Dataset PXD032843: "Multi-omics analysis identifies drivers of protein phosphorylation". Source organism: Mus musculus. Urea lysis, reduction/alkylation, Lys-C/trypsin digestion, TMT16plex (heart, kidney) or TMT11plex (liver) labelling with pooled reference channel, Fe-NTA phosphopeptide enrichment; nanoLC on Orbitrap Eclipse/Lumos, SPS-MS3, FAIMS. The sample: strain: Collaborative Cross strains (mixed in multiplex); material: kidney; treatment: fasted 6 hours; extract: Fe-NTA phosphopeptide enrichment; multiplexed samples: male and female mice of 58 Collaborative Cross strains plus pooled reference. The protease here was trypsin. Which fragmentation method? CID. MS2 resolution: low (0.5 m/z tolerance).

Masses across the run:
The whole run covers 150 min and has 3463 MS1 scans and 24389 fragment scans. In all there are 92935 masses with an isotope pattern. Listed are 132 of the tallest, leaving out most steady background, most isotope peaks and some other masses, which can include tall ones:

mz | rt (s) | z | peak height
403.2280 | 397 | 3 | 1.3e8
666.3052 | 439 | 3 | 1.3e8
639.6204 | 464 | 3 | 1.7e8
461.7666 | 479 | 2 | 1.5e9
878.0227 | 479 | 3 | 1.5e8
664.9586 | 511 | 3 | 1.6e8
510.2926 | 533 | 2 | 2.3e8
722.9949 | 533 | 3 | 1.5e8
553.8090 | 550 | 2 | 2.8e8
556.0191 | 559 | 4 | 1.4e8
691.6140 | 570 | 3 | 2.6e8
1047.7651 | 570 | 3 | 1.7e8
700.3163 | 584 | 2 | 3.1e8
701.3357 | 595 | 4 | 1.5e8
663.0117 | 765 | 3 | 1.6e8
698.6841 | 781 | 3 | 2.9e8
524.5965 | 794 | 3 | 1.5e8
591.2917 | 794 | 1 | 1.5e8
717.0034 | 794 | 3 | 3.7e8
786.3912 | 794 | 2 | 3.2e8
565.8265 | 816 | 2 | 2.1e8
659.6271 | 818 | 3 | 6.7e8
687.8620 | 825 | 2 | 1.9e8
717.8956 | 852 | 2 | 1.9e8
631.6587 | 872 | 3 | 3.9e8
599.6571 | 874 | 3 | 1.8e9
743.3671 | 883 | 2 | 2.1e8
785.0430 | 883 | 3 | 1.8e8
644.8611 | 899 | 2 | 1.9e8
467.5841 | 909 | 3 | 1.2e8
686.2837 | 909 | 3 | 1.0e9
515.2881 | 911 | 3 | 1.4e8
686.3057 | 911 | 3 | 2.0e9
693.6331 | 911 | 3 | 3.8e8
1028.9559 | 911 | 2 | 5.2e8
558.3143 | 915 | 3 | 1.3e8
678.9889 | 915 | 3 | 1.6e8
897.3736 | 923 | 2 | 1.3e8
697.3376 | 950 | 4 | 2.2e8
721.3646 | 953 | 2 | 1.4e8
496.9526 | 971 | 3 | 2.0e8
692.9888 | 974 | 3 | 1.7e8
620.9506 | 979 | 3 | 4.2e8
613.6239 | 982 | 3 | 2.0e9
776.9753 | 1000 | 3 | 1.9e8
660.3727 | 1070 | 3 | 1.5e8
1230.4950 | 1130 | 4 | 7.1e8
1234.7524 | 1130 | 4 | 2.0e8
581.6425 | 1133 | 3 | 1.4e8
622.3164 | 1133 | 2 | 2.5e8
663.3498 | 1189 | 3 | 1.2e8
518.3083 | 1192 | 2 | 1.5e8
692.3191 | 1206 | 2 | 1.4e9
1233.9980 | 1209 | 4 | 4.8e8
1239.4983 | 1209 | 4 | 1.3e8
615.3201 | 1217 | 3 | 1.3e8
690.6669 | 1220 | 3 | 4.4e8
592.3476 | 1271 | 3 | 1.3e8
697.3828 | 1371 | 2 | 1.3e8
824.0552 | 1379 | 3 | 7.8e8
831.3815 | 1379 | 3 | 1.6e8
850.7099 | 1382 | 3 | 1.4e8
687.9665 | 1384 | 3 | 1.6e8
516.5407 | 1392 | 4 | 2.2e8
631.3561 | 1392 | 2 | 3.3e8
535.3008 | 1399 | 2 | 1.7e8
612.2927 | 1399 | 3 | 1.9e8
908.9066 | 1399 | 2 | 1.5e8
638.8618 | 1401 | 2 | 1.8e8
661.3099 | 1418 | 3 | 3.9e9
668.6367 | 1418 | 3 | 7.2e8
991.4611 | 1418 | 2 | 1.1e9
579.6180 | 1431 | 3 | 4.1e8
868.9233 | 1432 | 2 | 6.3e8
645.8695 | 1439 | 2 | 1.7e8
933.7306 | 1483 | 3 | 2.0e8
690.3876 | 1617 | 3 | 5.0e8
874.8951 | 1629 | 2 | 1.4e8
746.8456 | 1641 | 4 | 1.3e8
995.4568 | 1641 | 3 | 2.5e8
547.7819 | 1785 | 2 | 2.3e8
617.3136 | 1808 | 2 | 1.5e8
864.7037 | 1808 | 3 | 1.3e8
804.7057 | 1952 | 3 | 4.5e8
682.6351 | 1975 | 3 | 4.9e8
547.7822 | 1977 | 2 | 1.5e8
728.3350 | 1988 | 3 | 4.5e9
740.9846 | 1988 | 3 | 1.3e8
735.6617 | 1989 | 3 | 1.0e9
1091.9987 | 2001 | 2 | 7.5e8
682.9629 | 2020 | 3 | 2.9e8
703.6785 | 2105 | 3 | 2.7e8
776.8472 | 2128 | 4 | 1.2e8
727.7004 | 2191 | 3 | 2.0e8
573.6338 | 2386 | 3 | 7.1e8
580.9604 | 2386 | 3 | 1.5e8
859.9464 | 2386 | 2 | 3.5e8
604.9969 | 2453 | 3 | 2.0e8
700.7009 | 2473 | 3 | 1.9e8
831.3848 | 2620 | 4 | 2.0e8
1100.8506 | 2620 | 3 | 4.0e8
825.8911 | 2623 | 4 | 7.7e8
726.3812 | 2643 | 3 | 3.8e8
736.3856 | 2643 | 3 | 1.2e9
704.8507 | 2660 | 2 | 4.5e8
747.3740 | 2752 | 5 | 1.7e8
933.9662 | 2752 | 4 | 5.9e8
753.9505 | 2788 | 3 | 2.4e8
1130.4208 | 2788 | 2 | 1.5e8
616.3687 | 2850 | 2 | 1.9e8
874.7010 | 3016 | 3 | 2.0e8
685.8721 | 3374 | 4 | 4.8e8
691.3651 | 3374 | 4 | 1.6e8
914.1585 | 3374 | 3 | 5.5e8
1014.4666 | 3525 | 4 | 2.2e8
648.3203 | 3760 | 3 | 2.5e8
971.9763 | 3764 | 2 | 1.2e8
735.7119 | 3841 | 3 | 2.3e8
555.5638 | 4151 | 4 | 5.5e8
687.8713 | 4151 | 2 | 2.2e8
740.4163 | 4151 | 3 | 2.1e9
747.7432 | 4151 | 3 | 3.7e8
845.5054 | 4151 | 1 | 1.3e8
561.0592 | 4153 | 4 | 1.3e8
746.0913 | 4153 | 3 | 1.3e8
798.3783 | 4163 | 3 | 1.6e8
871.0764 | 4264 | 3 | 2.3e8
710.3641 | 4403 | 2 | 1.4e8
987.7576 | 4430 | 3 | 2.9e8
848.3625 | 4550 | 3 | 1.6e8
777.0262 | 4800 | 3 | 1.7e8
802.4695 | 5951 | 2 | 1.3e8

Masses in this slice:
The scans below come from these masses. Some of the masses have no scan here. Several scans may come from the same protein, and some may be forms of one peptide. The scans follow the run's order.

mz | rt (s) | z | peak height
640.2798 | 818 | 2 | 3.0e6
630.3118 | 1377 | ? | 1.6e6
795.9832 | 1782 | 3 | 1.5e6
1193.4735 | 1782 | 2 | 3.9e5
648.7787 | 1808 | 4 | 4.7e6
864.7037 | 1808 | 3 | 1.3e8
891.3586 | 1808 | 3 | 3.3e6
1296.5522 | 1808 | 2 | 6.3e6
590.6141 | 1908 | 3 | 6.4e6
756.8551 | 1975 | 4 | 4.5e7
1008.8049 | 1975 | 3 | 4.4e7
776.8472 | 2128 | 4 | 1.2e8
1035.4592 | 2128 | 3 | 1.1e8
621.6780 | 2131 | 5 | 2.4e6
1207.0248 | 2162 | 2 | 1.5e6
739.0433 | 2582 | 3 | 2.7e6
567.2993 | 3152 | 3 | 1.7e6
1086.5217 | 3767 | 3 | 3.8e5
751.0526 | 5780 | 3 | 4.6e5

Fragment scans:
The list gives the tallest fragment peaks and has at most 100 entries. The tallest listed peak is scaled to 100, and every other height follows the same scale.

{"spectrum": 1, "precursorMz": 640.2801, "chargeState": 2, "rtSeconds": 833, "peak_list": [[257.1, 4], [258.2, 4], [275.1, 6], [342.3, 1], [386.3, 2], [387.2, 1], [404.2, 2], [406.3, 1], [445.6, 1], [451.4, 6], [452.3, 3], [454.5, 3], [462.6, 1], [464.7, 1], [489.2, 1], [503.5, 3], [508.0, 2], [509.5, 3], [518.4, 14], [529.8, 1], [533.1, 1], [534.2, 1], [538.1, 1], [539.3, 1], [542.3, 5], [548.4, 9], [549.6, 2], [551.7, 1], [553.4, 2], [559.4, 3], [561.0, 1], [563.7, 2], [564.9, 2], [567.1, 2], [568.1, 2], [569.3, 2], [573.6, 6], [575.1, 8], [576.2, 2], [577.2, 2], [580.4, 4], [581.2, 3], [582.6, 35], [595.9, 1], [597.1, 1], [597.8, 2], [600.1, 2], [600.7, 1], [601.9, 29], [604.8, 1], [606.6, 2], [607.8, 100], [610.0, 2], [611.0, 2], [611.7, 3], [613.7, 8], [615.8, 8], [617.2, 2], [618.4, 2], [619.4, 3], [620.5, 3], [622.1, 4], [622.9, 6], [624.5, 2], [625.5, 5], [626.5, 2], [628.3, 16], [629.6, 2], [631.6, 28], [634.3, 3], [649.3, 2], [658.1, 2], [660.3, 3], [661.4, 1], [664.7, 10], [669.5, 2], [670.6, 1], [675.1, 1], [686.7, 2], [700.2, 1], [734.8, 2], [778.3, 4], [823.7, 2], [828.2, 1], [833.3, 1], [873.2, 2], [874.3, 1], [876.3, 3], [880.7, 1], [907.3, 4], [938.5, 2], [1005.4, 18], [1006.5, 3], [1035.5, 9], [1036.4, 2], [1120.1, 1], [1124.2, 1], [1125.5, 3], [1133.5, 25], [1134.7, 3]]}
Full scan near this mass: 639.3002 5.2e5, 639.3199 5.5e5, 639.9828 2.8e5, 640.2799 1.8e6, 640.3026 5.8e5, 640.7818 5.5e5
Matches:
1. [TMTpro]-FQS[Phospho]EEQQ	99%
Source protein: Beta-casein (CSN2, P02666, Bos taurus), a common contaminant
Labelled peaks: {"y2": 275.1, "b2": 580.4, "b4": 876.3, "b5": 1005.4, "b6": 1133.5, "y2-H2O": 257.1, "b3-H3PO4": 649.3, "b4-H3PO4": 778.3, "b5-H3PO4": 907.3, "b6-H3PO4": 1035.5, "precursor-H2O^2+": 631.6, "b5 iso1": 1006.5, "b6-H3PO4 iso1": 1036.4, "b6 iso1": 1134.7}

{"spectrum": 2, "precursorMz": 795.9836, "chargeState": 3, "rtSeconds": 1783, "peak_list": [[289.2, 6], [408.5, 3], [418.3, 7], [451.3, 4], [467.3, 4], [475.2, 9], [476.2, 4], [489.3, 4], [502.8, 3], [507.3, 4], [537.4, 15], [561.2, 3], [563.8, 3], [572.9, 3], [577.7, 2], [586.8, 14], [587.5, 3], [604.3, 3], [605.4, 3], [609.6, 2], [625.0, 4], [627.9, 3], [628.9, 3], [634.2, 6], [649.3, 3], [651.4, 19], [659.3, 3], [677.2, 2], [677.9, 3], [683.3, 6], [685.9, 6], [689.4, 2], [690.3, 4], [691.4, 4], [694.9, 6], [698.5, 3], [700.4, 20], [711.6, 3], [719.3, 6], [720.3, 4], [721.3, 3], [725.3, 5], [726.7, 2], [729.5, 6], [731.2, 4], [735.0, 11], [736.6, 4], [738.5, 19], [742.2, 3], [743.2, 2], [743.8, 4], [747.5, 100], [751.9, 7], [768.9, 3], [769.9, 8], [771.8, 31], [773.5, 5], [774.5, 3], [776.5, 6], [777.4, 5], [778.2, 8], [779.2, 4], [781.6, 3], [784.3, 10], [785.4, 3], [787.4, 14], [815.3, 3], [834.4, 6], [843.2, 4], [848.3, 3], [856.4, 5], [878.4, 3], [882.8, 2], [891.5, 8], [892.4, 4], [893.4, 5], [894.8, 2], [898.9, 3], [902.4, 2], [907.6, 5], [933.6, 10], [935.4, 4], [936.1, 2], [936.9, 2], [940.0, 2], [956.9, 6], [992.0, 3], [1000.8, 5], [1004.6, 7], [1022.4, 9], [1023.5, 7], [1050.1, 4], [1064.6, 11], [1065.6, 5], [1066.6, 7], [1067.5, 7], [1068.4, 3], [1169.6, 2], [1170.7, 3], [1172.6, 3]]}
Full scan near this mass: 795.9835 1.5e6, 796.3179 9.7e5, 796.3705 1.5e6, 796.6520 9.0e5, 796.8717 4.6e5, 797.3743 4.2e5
Matches:
1. [TMTpro]-IAC[Carbamidomethyl]DEEFS[Phospho]DSEDEGEGGR	90%
2. [TMTpro]-IAC[Carbamidomethyl]DEEFSDS[Phospho]EDEGEGGR	5%
The fragments leave the site open.
Source protein: Histone deacetylase 2 (Hdac2, P70288)
Labelled peaks for the first candidate: {"y3": 289.2, "y5": 475.2, "y6": 604.3, "y7": 719.3, "y8": 848.3, "y9": 935.4, "y13^2+": 747.5, "b2": 489.3, "b3": 649.3, "b5": 893.4, "b6": 1022.4, "b7": 1169.6, "b10^2+": 769.9, "y13-H2O^2+ or y13-NH3^2+": 738.5, "y5 iso1": 476.2, "b6 iso1": 1023.5}

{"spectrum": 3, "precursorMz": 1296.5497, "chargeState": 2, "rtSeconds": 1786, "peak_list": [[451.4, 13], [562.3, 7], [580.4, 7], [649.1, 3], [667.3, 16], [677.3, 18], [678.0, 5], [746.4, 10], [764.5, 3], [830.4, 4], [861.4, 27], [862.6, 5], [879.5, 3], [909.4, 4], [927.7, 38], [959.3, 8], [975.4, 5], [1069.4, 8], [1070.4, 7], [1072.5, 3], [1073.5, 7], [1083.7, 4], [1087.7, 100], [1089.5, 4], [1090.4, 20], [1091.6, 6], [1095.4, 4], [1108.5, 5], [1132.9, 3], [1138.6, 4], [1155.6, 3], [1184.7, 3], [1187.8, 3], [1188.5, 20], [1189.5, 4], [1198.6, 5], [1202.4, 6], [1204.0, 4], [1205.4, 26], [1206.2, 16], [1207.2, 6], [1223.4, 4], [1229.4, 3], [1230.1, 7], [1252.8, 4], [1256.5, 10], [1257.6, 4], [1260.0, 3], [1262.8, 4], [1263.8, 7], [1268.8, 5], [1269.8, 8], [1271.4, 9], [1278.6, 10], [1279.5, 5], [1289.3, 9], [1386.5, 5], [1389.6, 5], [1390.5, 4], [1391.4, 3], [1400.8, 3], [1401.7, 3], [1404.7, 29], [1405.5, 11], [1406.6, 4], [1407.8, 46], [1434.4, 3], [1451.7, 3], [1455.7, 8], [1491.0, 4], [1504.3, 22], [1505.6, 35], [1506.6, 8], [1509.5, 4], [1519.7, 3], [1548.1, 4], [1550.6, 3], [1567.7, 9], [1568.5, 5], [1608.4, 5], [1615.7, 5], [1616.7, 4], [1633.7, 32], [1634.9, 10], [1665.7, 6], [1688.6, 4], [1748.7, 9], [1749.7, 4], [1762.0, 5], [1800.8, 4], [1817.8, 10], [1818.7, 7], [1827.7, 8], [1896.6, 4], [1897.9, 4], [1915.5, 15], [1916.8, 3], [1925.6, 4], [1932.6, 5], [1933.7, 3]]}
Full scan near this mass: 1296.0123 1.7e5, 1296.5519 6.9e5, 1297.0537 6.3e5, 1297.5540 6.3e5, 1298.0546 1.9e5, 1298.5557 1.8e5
Matches:
1. [TMTpro]-GSLDS[Phospho]DNDDSDC[Carbamidomethyl]PYSEK[TMTpro]	99%
Source protein: Electrogenic sodium bicarbonate cotransporter 1 (Slc4a4, O88343)
Labelled peaks: {"y1": 451.4, "y2": 580.4, "y3": 667.3, "y4": 830.4, "y5": 927.7, "y6": 1087.7, "y7": 1202.4, "y8": 1289.3, "y9": 1404.7, "y10": 1519.7, "y11": 1633.7, "y12": 1748.7, "y13": 1915.5, "y15^2+": 1072.5, "b4": 677.3, "b6": 959.3, "b7": 1073.5, "b8": 1188.5, "b11": 1505.6, "b12": 1665.7, "y6-H2O": 1069.4, "y11-H2O": 1615.7, "y13-H3PO4": 1817.8, "b5-H3PO4": 746.4, "b6-H3PO4": 861.4, "b7-H3PO4": 975.4, "b8-H3PO4": 1090.4, "b9-H3PO4": 1205.4, "b11-H3PO4": 1407.8, "b12-H3PO4": 1567.7, "b14-H3PO4": 1827.7, "b6-H3PO4 iso1": 862.6, "b8-H3PO4 iso1": 1091.6, "b8 iso1": 1189.5, "b9-H3PO4 iso1": 1206.2, "y9 iso1": 1405.5, "b11 iso1": 1506.6, "b12-H3PO4 iso1": 1568.5, "y11 iso1": 1634.9, "y12 iso1": 1749.7, "y13-H3PO4 iso1": 1818.7}

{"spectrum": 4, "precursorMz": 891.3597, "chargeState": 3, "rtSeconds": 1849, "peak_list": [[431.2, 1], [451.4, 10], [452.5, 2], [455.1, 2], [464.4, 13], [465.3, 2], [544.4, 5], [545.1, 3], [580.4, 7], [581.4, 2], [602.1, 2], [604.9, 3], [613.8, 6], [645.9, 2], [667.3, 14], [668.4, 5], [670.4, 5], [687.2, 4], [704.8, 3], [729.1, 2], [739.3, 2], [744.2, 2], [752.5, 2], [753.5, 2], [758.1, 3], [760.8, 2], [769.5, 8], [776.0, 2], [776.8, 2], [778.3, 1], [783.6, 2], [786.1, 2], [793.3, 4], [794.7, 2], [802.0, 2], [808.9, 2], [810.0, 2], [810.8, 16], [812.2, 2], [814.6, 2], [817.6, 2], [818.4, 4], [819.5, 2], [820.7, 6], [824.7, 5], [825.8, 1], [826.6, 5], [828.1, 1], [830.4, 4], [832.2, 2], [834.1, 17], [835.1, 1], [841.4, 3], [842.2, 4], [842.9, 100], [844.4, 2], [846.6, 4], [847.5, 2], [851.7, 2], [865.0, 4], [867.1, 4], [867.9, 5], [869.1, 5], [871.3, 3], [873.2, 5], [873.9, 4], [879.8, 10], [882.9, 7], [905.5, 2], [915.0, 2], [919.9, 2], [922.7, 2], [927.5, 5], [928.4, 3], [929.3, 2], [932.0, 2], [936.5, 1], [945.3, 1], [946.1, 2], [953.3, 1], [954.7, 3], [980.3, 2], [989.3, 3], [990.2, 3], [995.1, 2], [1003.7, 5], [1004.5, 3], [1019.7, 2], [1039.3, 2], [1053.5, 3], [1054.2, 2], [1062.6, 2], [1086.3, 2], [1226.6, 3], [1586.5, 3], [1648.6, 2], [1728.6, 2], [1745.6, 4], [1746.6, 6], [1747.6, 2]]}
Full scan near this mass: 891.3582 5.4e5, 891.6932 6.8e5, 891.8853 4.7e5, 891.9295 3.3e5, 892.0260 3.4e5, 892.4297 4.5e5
Relative to scan 3, the neutral mass is about 79.97 Da heavier. Shared peaks include scan 3's y1, y2, y3, y4 and y5. Shifted by that mass: scan 3's b6 to 1039.3, b12 to 1745.6.
Matches:
1. [TMTpro]-GS[Phospho]LDS[Phospho]DNDDSDC[Carbamidomethyl]PYSEK[TMTpro]	55%
2. [TMTpro]-GS[Phospho]LDSDNDDS[Phospho]DC[Carbamidomethyl]PYSEK[TMTpro]	25%
3. [TMTpro]-GSLDS[Phospho]DNDDS[Phospho]DC[Carbamidomethyl]PYSEK[TMTpro]	10%
The fragments leave the site open.
Source protein: Electrogenic sodium bicarbonate cotransporter 1 (Slc4a4, O88343)
Labelled peaks for the first candidate: {"y1": 451.4, "y2": 580.4, "y3": 667.3, "y4": 830.4, "y5": 927.5, "y5^2+": 464.4, "b6": 1039.3, "b11^2+": 793.3, "b12": 1745.6, "b4-H2O": 739.3, "y1 iso1": 452.5, "y2 iso1": 581.4, "y3 iso1": 668.4, "y5 iso1": 928.4}

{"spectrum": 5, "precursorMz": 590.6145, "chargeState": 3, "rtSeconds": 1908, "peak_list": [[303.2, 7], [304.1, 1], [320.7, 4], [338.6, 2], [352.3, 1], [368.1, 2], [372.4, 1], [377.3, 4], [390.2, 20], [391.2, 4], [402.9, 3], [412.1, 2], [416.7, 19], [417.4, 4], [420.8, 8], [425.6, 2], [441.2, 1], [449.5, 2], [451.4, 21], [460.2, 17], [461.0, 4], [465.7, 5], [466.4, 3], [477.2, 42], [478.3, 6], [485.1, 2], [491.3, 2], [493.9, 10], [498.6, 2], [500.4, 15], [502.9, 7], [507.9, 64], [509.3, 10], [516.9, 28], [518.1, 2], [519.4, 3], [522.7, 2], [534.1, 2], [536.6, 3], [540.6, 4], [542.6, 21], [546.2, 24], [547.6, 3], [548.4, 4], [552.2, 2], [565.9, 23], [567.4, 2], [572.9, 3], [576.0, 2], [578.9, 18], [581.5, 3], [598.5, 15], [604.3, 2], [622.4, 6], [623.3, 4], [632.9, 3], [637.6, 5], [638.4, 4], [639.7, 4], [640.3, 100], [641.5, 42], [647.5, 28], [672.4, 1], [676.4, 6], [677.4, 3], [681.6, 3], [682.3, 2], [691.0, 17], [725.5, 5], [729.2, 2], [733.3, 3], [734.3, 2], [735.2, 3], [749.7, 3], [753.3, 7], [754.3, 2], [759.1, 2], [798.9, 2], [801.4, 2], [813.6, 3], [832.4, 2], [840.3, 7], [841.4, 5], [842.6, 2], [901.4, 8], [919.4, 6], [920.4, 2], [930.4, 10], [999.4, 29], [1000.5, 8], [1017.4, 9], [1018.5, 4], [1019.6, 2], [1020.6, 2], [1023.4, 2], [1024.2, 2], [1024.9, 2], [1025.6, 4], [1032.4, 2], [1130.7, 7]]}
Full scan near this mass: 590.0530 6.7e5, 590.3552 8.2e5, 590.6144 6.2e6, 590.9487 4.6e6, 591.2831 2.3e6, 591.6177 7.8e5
Matches:
1. [TMTpro]-TLS[Phospho]DESIYSSQR	75%
2. [TMTpro]-T[Phospho]LSDESIYSSQR	25%
The fragments leave the site open.
Source protein: Signal-induced proliferation-associated 1-like protein 1 (Sipa1l1, Q8C0T5)
Labelled peaks for the first candidate: {"y2": 303.2, "y3": 390.2, "y4": 477.2, "y5": 640.3, "y6": 753.3, "y6^2+": 377.3, "y7": 840.3, "y7^2+": 420.8, "y9^2+": 542.6, "b2": 519.4, "b5": 930.4, "b6": 1017.4, "b6^2+": 509.3, "b7^2+": 565.9, "b8^2+": 647.5, "b9^2+": 691.0, "b5-H3PO4": 832.4, "b5-H3PO4^2+": 416.7, "b6-H3PO4": 919.4, "b6-H2O": 999.4, "b6-H2O^2+": 500.4, "b7-H3PO4^2+": 516.9, "b8-H3PO4^2+": 598.5, "b6-H3PO4^2+ or y4-NH3": 460.2, "y3 iso1": 391.2, "y4 iso1": 478.3, "y5 iso1": 641.5, "y6 iso1": 754.3, "b6-H3PO4 iso1": 920.4, "b6-H2O iso1": 1000.5, "b6 iso1": 1018.5}

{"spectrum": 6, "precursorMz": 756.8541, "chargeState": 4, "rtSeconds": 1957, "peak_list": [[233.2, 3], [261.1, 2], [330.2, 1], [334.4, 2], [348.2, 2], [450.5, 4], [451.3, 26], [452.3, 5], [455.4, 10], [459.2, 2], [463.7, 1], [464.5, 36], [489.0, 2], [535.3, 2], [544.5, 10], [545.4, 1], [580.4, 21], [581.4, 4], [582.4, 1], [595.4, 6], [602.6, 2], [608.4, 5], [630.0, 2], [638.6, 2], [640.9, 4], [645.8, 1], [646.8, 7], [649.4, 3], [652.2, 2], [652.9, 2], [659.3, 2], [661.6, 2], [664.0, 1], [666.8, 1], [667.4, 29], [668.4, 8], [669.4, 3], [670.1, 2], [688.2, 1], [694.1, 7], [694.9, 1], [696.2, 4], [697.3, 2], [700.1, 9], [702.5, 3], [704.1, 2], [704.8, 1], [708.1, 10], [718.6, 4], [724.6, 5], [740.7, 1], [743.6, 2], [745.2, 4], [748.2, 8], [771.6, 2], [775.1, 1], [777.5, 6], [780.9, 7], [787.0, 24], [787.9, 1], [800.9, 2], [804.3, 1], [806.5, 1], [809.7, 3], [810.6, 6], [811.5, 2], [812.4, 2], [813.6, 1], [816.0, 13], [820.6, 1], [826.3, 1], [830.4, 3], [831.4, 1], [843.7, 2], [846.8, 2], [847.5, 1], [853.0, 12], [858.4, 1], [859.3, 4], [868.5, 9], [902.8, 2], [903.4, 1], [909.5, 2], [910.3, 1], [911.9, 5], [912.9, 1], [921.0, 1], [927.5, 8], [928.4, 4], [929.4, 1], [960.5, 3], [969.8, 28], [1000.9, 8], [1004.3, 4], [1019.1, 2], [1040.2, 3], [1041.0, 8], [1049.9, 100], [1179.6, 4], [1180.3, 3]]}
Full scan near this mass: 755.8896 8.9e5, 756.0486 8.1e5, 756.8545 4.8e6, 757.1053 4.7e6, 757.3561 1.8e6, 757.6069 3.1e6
Compared with scan 3, the neutral mass is about 432.30 Da heavier. Recurring here: scan 3's y1, y2, y3, y4 and y5.
Matches:
1. [TMTpro]-K[TMTpro]GS[Phospho]LDSDNDDSDC[Carbamidomethyl]PYSEK[TMTpro]	85%
2. [TMTpro]-K[TMTpro]GSLDS[Phospho]DNDDSDC[Carbamidomethyl]PYSEK[TMTpro]	15%
The fragments leave the site open.
Source protein: Electrogenic sodium bicarbonate cotransporter 1 (Slc4a4, O88343)
Labelled peaks for the first candidate: {"y1": 451.3, "y2": 580.4, "y3": 667.4, "y4": 830.4, "y5": 927.5, "y5^2+": 464.5, "y6^2+": 544.5, "b5^2+": 595.4, "b10^2+": 868.5, "b11^2+": 911.9, "b12^2+": 969.8, "b13^2+": 1049.9, "b15^2+": 1179.6, "y3-H2O": 649.4, "b2-NH3": 777.5, "b13-H3PO4^2+": 1000.9, "y1 iso1": 452.3, "y2 iso1": 581.4, "y3 iso1": 668.4, "y4 iso1": 831.4, "y5 iso1": 928.4}

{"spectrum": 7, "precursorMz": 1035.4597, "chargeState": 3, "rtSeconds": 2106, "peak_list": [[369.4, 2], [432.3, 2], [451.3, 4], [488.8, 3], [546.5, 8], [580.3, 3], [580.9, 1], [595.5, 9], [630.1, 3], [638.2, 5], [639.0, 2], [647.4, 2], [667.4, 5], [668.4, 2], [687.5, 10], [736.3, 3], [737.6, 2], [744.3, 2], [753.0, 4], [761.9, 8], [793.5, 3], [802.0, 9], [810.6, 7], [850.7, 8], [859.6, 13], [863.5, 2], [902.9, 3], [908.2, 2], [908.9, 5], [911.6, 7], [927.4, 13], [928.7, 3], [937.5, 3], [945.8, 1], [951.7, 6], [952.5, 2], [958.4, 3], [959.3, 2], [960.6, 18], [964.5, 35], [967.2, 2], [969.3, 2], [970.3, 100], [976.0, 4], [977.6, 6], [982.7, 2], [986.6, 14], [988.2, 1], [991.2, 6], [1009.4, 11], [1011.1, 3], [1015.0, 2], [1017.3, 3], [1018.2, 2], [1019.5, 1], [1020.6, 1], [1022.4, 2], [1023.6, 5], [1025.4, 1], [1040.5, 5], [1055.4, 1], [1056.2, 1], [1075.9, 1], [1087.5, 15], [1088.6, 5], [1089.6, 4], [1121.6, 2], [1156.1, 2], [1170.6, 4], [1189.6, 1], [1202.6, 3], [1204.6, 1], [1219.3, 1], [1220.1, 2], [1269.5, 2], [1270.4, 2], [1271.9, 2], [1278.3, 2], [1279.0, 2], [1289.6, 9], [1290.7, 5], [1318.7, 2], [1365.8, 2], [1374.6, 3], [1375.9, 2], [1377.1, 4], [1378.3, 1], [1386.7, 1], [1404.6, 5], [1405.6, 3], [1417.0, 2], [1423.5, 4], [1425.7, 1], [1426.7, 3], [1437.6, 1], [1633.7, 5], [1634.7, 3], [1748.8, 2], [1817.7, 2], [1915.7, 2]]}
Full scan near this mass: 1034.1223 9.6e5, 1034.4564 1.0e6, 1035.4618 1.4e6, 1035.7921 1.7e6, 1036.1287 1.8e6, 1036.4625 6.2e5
Compared with scan 6, the neutral mass is about 79.97 Da heavier. Shared peaks include that scan's b5^2+, y1, y2, y3 and y5. Moved by the same mass, divided by the ion's charge: that scan's b12^2+ to 1009.4.
Matches:
1. [TMTpro]-K[TMTpro]GS[Phospho]LDS[Phospho]DNDDSDC[Carbamidomethyl]PYSEK[TMTpro]	99%
Source protein: Electrogenic sodium bicarbonate cotransporter 1 (Slc4a4, O88343)
Labelled peaks: {"y1": 451.3, "y2": 580.3, "y3": 667.4, "y5": 927.4, "y6": 1087.5, "y7": 1202.6, "y8": 1289.6, "y9": 1404.6, "y11": 1633.7, "y13": 1915.7, "y13^2+": 958.4, "b1": 737.6, "b5^2+": 595.5, "b7^2+": 736.3, "b8^2+": 793.5, "b9^2+": 850.7, "b12^2+": 1009.4, "y13-H3PO4": 1817.7, "y15-H3PO4^2+": 1023.6, "b3-H3PO4": 863.5, "b4-H3PO4^2+": 488.8, "b5-H3PO4^2+": 546.5, "b6-H3PO4^2+": 630.1, "b7-H3PO4^2+": 687.5, "b8-H3PO4^2+": 744.3, "b9-H3PO4^2+": 802.0, "b10-H3PO4^2+": 859.6, "b11-H3PO4^2+": 902.9, "b12-H3PO4^2+": 960.6, "b13-H3PO4^2+": 1040.5, "b15-H3PO4^2+": 1170.6, "y3 iso1": 668.4, "y6 iso1": 1088.6, "y8 iso1": 1290.7, "y9 iso1": 1405.6, "y11 iso1": 1634.7}

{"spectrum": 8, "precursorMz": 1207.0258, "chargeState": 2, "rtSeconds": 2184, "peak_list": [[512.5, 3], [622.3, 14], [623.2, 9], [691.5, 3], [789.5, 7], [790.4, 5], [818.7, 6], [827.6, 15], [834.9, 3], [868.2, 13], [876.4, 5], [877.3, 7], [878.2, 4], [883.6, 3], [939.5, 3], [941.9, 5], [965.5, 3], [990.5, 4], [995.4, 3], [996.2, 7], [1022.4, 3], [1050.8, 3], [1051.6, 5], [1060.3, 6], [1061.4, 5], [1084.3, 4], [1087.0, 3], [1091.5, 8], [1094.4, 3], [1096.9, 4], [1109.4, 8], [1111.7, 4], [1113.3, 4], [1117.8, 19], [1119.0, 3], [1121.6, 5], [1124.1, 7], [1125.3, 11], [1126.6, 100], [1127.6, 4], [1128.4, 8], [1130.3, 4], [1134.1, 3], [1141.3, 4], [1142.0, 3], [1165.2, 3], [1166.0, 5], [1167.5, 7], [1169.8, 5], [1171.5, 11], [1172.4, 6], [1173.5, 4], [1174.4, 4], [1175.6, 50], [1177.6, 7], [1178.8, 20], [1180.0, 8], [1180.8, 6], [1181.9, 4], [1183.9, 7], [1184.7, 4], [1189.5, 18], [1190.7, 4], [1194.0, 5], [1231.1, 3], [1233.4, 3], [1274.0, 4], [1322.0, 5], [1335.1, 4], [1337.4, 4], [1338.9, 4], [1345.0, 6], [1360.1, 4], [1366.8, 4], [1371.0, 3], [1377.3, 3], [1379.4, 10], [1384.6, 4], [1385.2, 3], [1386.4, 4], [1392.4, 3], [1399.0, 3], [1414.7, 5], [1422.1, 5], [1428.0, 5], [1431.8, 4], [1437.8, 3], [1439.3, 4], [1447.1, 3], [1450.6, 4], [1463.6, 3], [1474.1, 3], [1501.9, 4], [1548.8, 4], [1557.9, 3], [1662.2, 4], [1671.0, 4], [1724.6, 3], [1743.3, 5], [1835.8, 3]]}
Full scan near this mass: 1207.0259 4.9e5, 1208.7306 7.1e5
Matches: not identified

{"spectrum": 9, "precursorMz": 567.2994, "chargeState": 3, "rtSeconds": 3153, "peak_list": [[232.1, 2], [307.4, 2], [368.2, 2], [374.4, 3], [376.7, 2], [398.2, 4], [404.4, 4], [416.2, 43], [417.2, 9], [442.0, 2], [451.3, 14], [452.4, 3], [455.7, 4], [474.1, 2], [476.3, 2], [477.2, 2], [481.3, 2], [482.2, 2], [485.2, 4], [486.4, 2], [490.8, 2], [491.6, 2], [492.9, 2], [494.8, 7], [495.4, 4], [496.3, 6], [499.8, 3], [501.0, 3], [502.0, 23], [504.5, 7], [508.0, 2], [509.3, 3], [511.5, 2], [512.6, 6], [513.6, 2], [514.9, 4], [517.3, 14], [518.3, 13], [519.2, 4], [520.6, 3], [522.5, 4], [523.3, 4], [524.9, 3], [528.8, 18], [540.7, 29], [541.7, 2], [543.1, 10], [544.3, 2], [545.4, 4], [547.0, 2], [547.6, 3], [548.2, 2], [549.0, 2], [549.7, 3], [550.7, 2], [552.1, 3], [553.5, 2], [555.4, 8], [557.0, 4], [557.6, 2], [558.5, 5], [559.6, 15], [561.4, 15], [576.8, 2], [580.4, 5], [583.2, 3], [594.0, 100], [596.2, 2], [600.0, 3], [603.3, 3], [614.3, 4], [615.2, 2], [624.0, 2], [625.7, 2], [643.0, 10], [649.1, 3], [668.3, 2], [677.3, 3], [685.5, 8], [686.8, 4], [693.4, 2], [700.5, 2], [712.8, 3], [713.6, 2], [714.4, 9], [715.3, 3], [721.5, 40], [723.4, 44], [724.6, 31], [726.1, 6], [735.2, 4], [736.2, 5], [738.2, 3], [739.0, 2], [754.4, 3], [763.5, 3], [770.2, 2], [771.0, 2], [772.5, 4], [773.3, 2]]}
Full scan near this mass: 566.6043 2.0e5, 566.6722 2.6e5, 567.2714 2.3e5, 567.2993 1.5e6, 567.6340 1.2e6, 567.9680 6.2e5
Matches:
1. [TMTpro]-VLPAFRES[Phospho]PSGR	99%
Source protein: Signal-induced proliferation-associated 1-like protein 1 (Sipa1l1, Q8C0T5)
Labelled peaks: {"y2": 232.1, "y4": 416.2, "b1": 404.4, "b2": 517.3, "b4": 685.5, "b7^2+": 559.6, "b8^2+": 643.0, "y5-H3PO4": 485.2, "b8-H3PO4^2+": 594.0, "b11-H3PO4^2+": 714.4, "precursor-H2O^3+": 561.4, "y4 iso1": 417.2}

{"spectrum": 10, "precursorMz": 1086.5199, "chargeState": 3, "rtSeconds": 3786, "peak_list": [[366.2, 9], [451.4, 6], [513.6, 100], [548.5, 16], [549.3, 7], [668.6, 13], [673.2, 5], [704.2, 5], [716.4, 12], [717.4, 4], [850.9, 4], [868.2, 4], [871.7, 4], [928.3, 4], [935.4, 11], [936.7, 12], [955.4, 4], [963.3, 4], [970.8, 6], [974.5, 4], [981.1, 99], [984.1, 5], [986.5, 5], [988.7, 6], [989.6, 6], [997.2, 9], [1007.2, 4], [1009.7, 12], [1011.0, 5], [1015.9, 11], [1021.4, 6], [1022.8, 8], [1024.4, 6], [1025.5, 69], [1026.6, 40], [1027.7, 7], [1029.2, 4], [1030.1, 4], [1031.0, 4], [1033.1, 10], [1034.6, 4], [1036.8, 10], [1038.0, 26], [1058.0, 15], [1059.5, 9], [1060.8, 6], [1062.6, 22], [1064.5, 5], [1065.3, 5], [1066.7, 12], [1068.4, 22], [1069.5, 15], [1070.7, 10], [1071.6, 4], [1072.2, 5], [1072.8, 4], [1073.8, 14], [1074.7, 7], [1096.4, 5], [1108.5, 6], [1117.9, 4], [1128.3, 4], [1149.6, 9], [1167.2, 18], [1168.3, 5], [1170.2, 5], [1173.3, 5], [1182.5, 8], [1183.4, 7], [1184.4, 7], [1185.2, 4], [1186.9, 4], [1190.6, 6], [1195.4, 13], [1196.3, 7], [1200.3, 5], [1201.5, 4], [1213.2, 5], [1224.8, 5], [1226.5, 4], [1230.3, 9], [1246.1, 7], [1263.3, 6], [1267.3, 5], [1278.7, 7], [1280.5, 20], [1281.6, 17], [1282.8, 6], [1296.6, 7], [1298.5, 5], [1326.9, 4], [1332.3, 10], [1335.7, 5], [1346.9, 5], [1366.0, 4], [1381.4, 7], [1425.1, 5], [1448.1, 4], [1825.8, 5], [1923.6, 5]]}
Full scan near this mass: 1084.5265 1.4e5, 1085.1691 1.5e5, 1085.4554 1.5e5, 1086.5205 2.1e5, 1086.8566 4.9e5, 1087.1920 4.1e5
Matches:
1. [Acetyl]-S[Phospho]EAGEATTGGTTLPQAAADAPAAAPPDPAPK[TMTpro]	60%
2. [Acetyl]-SEAGEAT[Phospho]TGGTTLPQAAADAPAAAPPDPAPK[TMTpro]	25%
3. [Acetyl]-SEAGEATT[Phospho]GGTTLPQAAADAPAAAPPDPAPK[TMTpro]	10%
The fragments leave the site open.
Source protein: Y-box-binding protein 3 (Ybx3, Q9JKB3)
Labelled peaks for the first candidate: {"y1": 451.4, "y2": 548.5, "y4": 716.4, "y7": 1025.5, "y7^2+": 513.6, "y11": 1335.7, "y11^2+": 668.6, "y23^2+": 1195.4, "b13": 1298.5, "y9-H2O": 1149.6, "b13-H2O": 1280.5, "b22-H3PO4^2+": 997.2, "b24-H3PO4^2+": 1068.4, "b22-H2O^2+ or y19^2+": 1036.8, "y2 iso1": 549.3, "y4 iso1": 717.4, "y7 iso1": 1026.6, "b13-H2O iso1": 1281.6}

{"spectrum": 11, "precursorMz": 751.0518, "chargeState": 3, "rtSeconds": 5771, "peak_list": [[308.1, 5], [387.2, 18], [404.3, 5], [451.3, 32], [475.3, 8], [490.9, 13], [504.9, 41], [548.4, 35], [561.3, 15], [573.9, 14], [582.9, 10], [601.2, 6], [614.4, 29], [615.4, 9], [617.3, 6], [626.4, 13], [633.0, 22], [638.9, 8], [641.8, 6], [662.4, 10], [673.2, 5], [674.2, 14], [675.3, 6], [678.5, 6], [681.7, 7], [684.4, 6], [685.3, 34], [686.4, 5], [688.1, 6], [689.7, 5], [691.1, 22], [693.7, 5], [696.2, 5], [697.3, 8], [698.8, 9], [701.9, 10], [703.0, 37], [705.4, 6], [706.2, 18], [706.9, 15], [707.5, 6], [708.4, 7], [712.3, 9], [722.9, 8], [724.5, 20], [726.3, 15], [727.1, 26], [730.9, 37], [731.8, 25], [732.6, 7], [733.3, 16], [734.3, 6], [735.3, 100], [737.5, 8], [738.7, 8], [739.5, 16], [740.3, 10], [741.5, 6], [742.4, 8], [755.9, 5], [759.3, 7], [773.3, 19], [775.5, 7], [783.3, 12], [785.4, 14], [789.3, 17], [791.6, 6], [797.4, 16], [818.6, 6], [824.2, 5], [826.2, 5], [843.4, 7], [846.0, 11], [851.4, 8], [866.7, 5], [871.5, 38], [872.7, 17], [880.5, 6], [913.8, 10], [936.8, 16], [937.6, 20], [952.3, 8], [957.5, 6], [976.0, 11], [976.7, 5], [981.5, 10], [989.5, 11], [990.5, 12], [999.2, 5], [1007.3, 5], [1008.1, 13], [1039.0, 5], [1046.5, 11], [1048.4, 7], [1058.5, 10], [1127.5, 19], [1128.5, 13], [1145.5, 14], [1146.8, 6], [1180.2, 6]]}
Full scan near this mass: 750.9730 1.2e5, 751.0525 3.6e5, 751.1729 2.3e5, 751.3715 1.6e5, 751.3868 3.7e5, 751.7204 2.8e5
Matches:
1. [TMTpro]-VAPLWHSS[Phospho]SEVLSLADR	85%
2. [TMTpro]-VAPLWHSSS[Phospho]EVLSLADR	10%
The fragments leave the site open.
Source protein: Signal-induced proliferation-associated 1-like protein 1 (Sipa1l1, Q8C0T5)
Labelled peaks for the first candidate: {"y5": 561.3, "y6": 674.2, "y7": 773.3, "y7^2+": 387.2, "y8^2+": 451.3, "y9": 989.5, "b1": 404.3, "b2": 475.3, "b4": 685.3, "b5": 871.5, "b6^2+": 504.9, "b7^2+": 548.4, "b11^2+": 789.3, "b12^2+": 846.0, "b15^2+": 981.5, "b16^2+": 1039.0, "y11-H3PO4": 1145.5, "y12-H3PO4^2+": 641.8, "b8-H3PO4^2+": 582.9, "b9-H3PO4^2+": 626.4, "b10-H2O^2+": 730.9, "y12^2+ or b10-H3PO4^2+": 691.1, "b6-H2O or b16-H3PO4^2+": 990.5, "b4 iso1": 686.4, "b5 iso1": 872.7}

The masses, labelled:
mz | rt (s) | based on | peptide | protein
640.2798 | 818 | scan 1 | [TMTpro]-FQS[Phospho]EEQQ | CSN2 of Bos taurus, a contaminant
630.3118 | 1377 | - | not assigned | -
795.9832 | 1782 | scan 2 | [TMTpro]-IAC[Carbamidomethyl]DEEFS[Phospho]DSEDEGEGGR (site uncertain) | Hdac2
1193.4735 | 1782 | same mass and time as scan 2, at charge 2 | [TMTpro]-IAC[Carbamidomethyl]DEEFS[Phospho]DSEDEGEGGR (site uncertain) | Hdac2
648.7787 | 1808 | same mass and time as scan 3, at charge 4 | [TMTpro]-GSLDS[Phospho]DNDDSDC[Carbamidomethyl]PYSEK[TMTpro] | Slc4a4
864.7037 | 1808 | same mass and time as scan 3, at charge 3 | [TMTpro]-GSLDS[Phospho]DNDDSDC[Carbamidomethyl]PYSEK[TMTpro] | Slc4a4
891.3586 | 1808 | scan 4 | [TMTpro]-GS[Phospho]LDS[Phospho]DNDDSDC[Carbamidomethyl]PYSEK[TMTpro] (site uncertain) | Slc4a4
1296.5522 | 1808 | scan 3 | [TMTpro]-GSLDS[Phospho]DNDDSDC[Carbamidomethyl]PYSEK[TMTpro] | Slc4a4
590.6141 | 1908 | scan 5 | [TMTpro]-TLS[Phospho]DESIYSSQR (site uncertain) | Sipa1l1
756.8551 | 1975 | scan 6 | [TMTpro]-K[TMTpro]GS[Phospho]LDSDNDDSDC[Carbamidomethyl]PYSEK[TMTpro] (site uncertain) | Slc4a4
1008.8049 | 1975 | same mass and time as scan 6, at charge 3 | [TMTpro]-K[TMTpro]GS[Phospho]LDSDNDDSDC[Carbamidomethyl]PYSEK[TMTpro] (site uncertain) | Slc4a4
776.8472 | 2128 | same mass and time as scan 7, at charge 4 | [TMTpro]-K[TMTpro]GS[Phospho]LDS[Phospho]DNDDSDC[Carbamidomethyl]PYSEK[TMTpro] | Slc4a4
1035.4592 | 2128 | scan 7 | [TMTpro]-K[TMTpro]GS[Phospho]LDS[Phospho]DNDDSDC[Carbamidomethyl]PYSEK[TMTpro] | Slc4a4
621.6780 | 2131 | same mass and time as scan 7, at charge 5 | [TMTpro]-K[TMTpro]GS[Phospho]LDS[Phospho]DNDDSDC[Carbamidomethyl]PYSEK[TMTpro] | Slc4a4
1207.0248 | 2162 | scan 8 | not assigned | -
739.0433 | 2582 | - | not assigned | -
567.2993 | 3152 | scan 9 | [TMTpro]-VLPAFRES[Phospho]PSGR | Sipa1l1
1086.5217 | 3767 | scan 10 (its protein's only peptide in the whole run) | [Acetyl]-S[Phospho]EAGEATTGGTTLPQAAADAPAAAPPDPAPK[TMTpro] (site uncertain) | Ybx3 (rests on one peptide)
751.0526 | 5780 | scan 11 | [TMTpro]-VAPLWHSS[Phospho]SEVLSLADR (site uncertain) | Sipa1l1

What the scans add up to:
- Scans 3, 4, 6 and 7: 2 peptides of Electrogenic sodium bicarbonate cotransporter 1 (Slc4a4, O88343). These scans cover residues 1024-1041 of its 1079 residues.
- Scans 5, 9 and 11: 3 peptides of Signal-induced proliferation-associated 1-like protein 1 (Sipa1l1, Q8C0T5). These scans cover residues 1227-1238, 1338-1354 and 1562-1573 of its 1782 residues.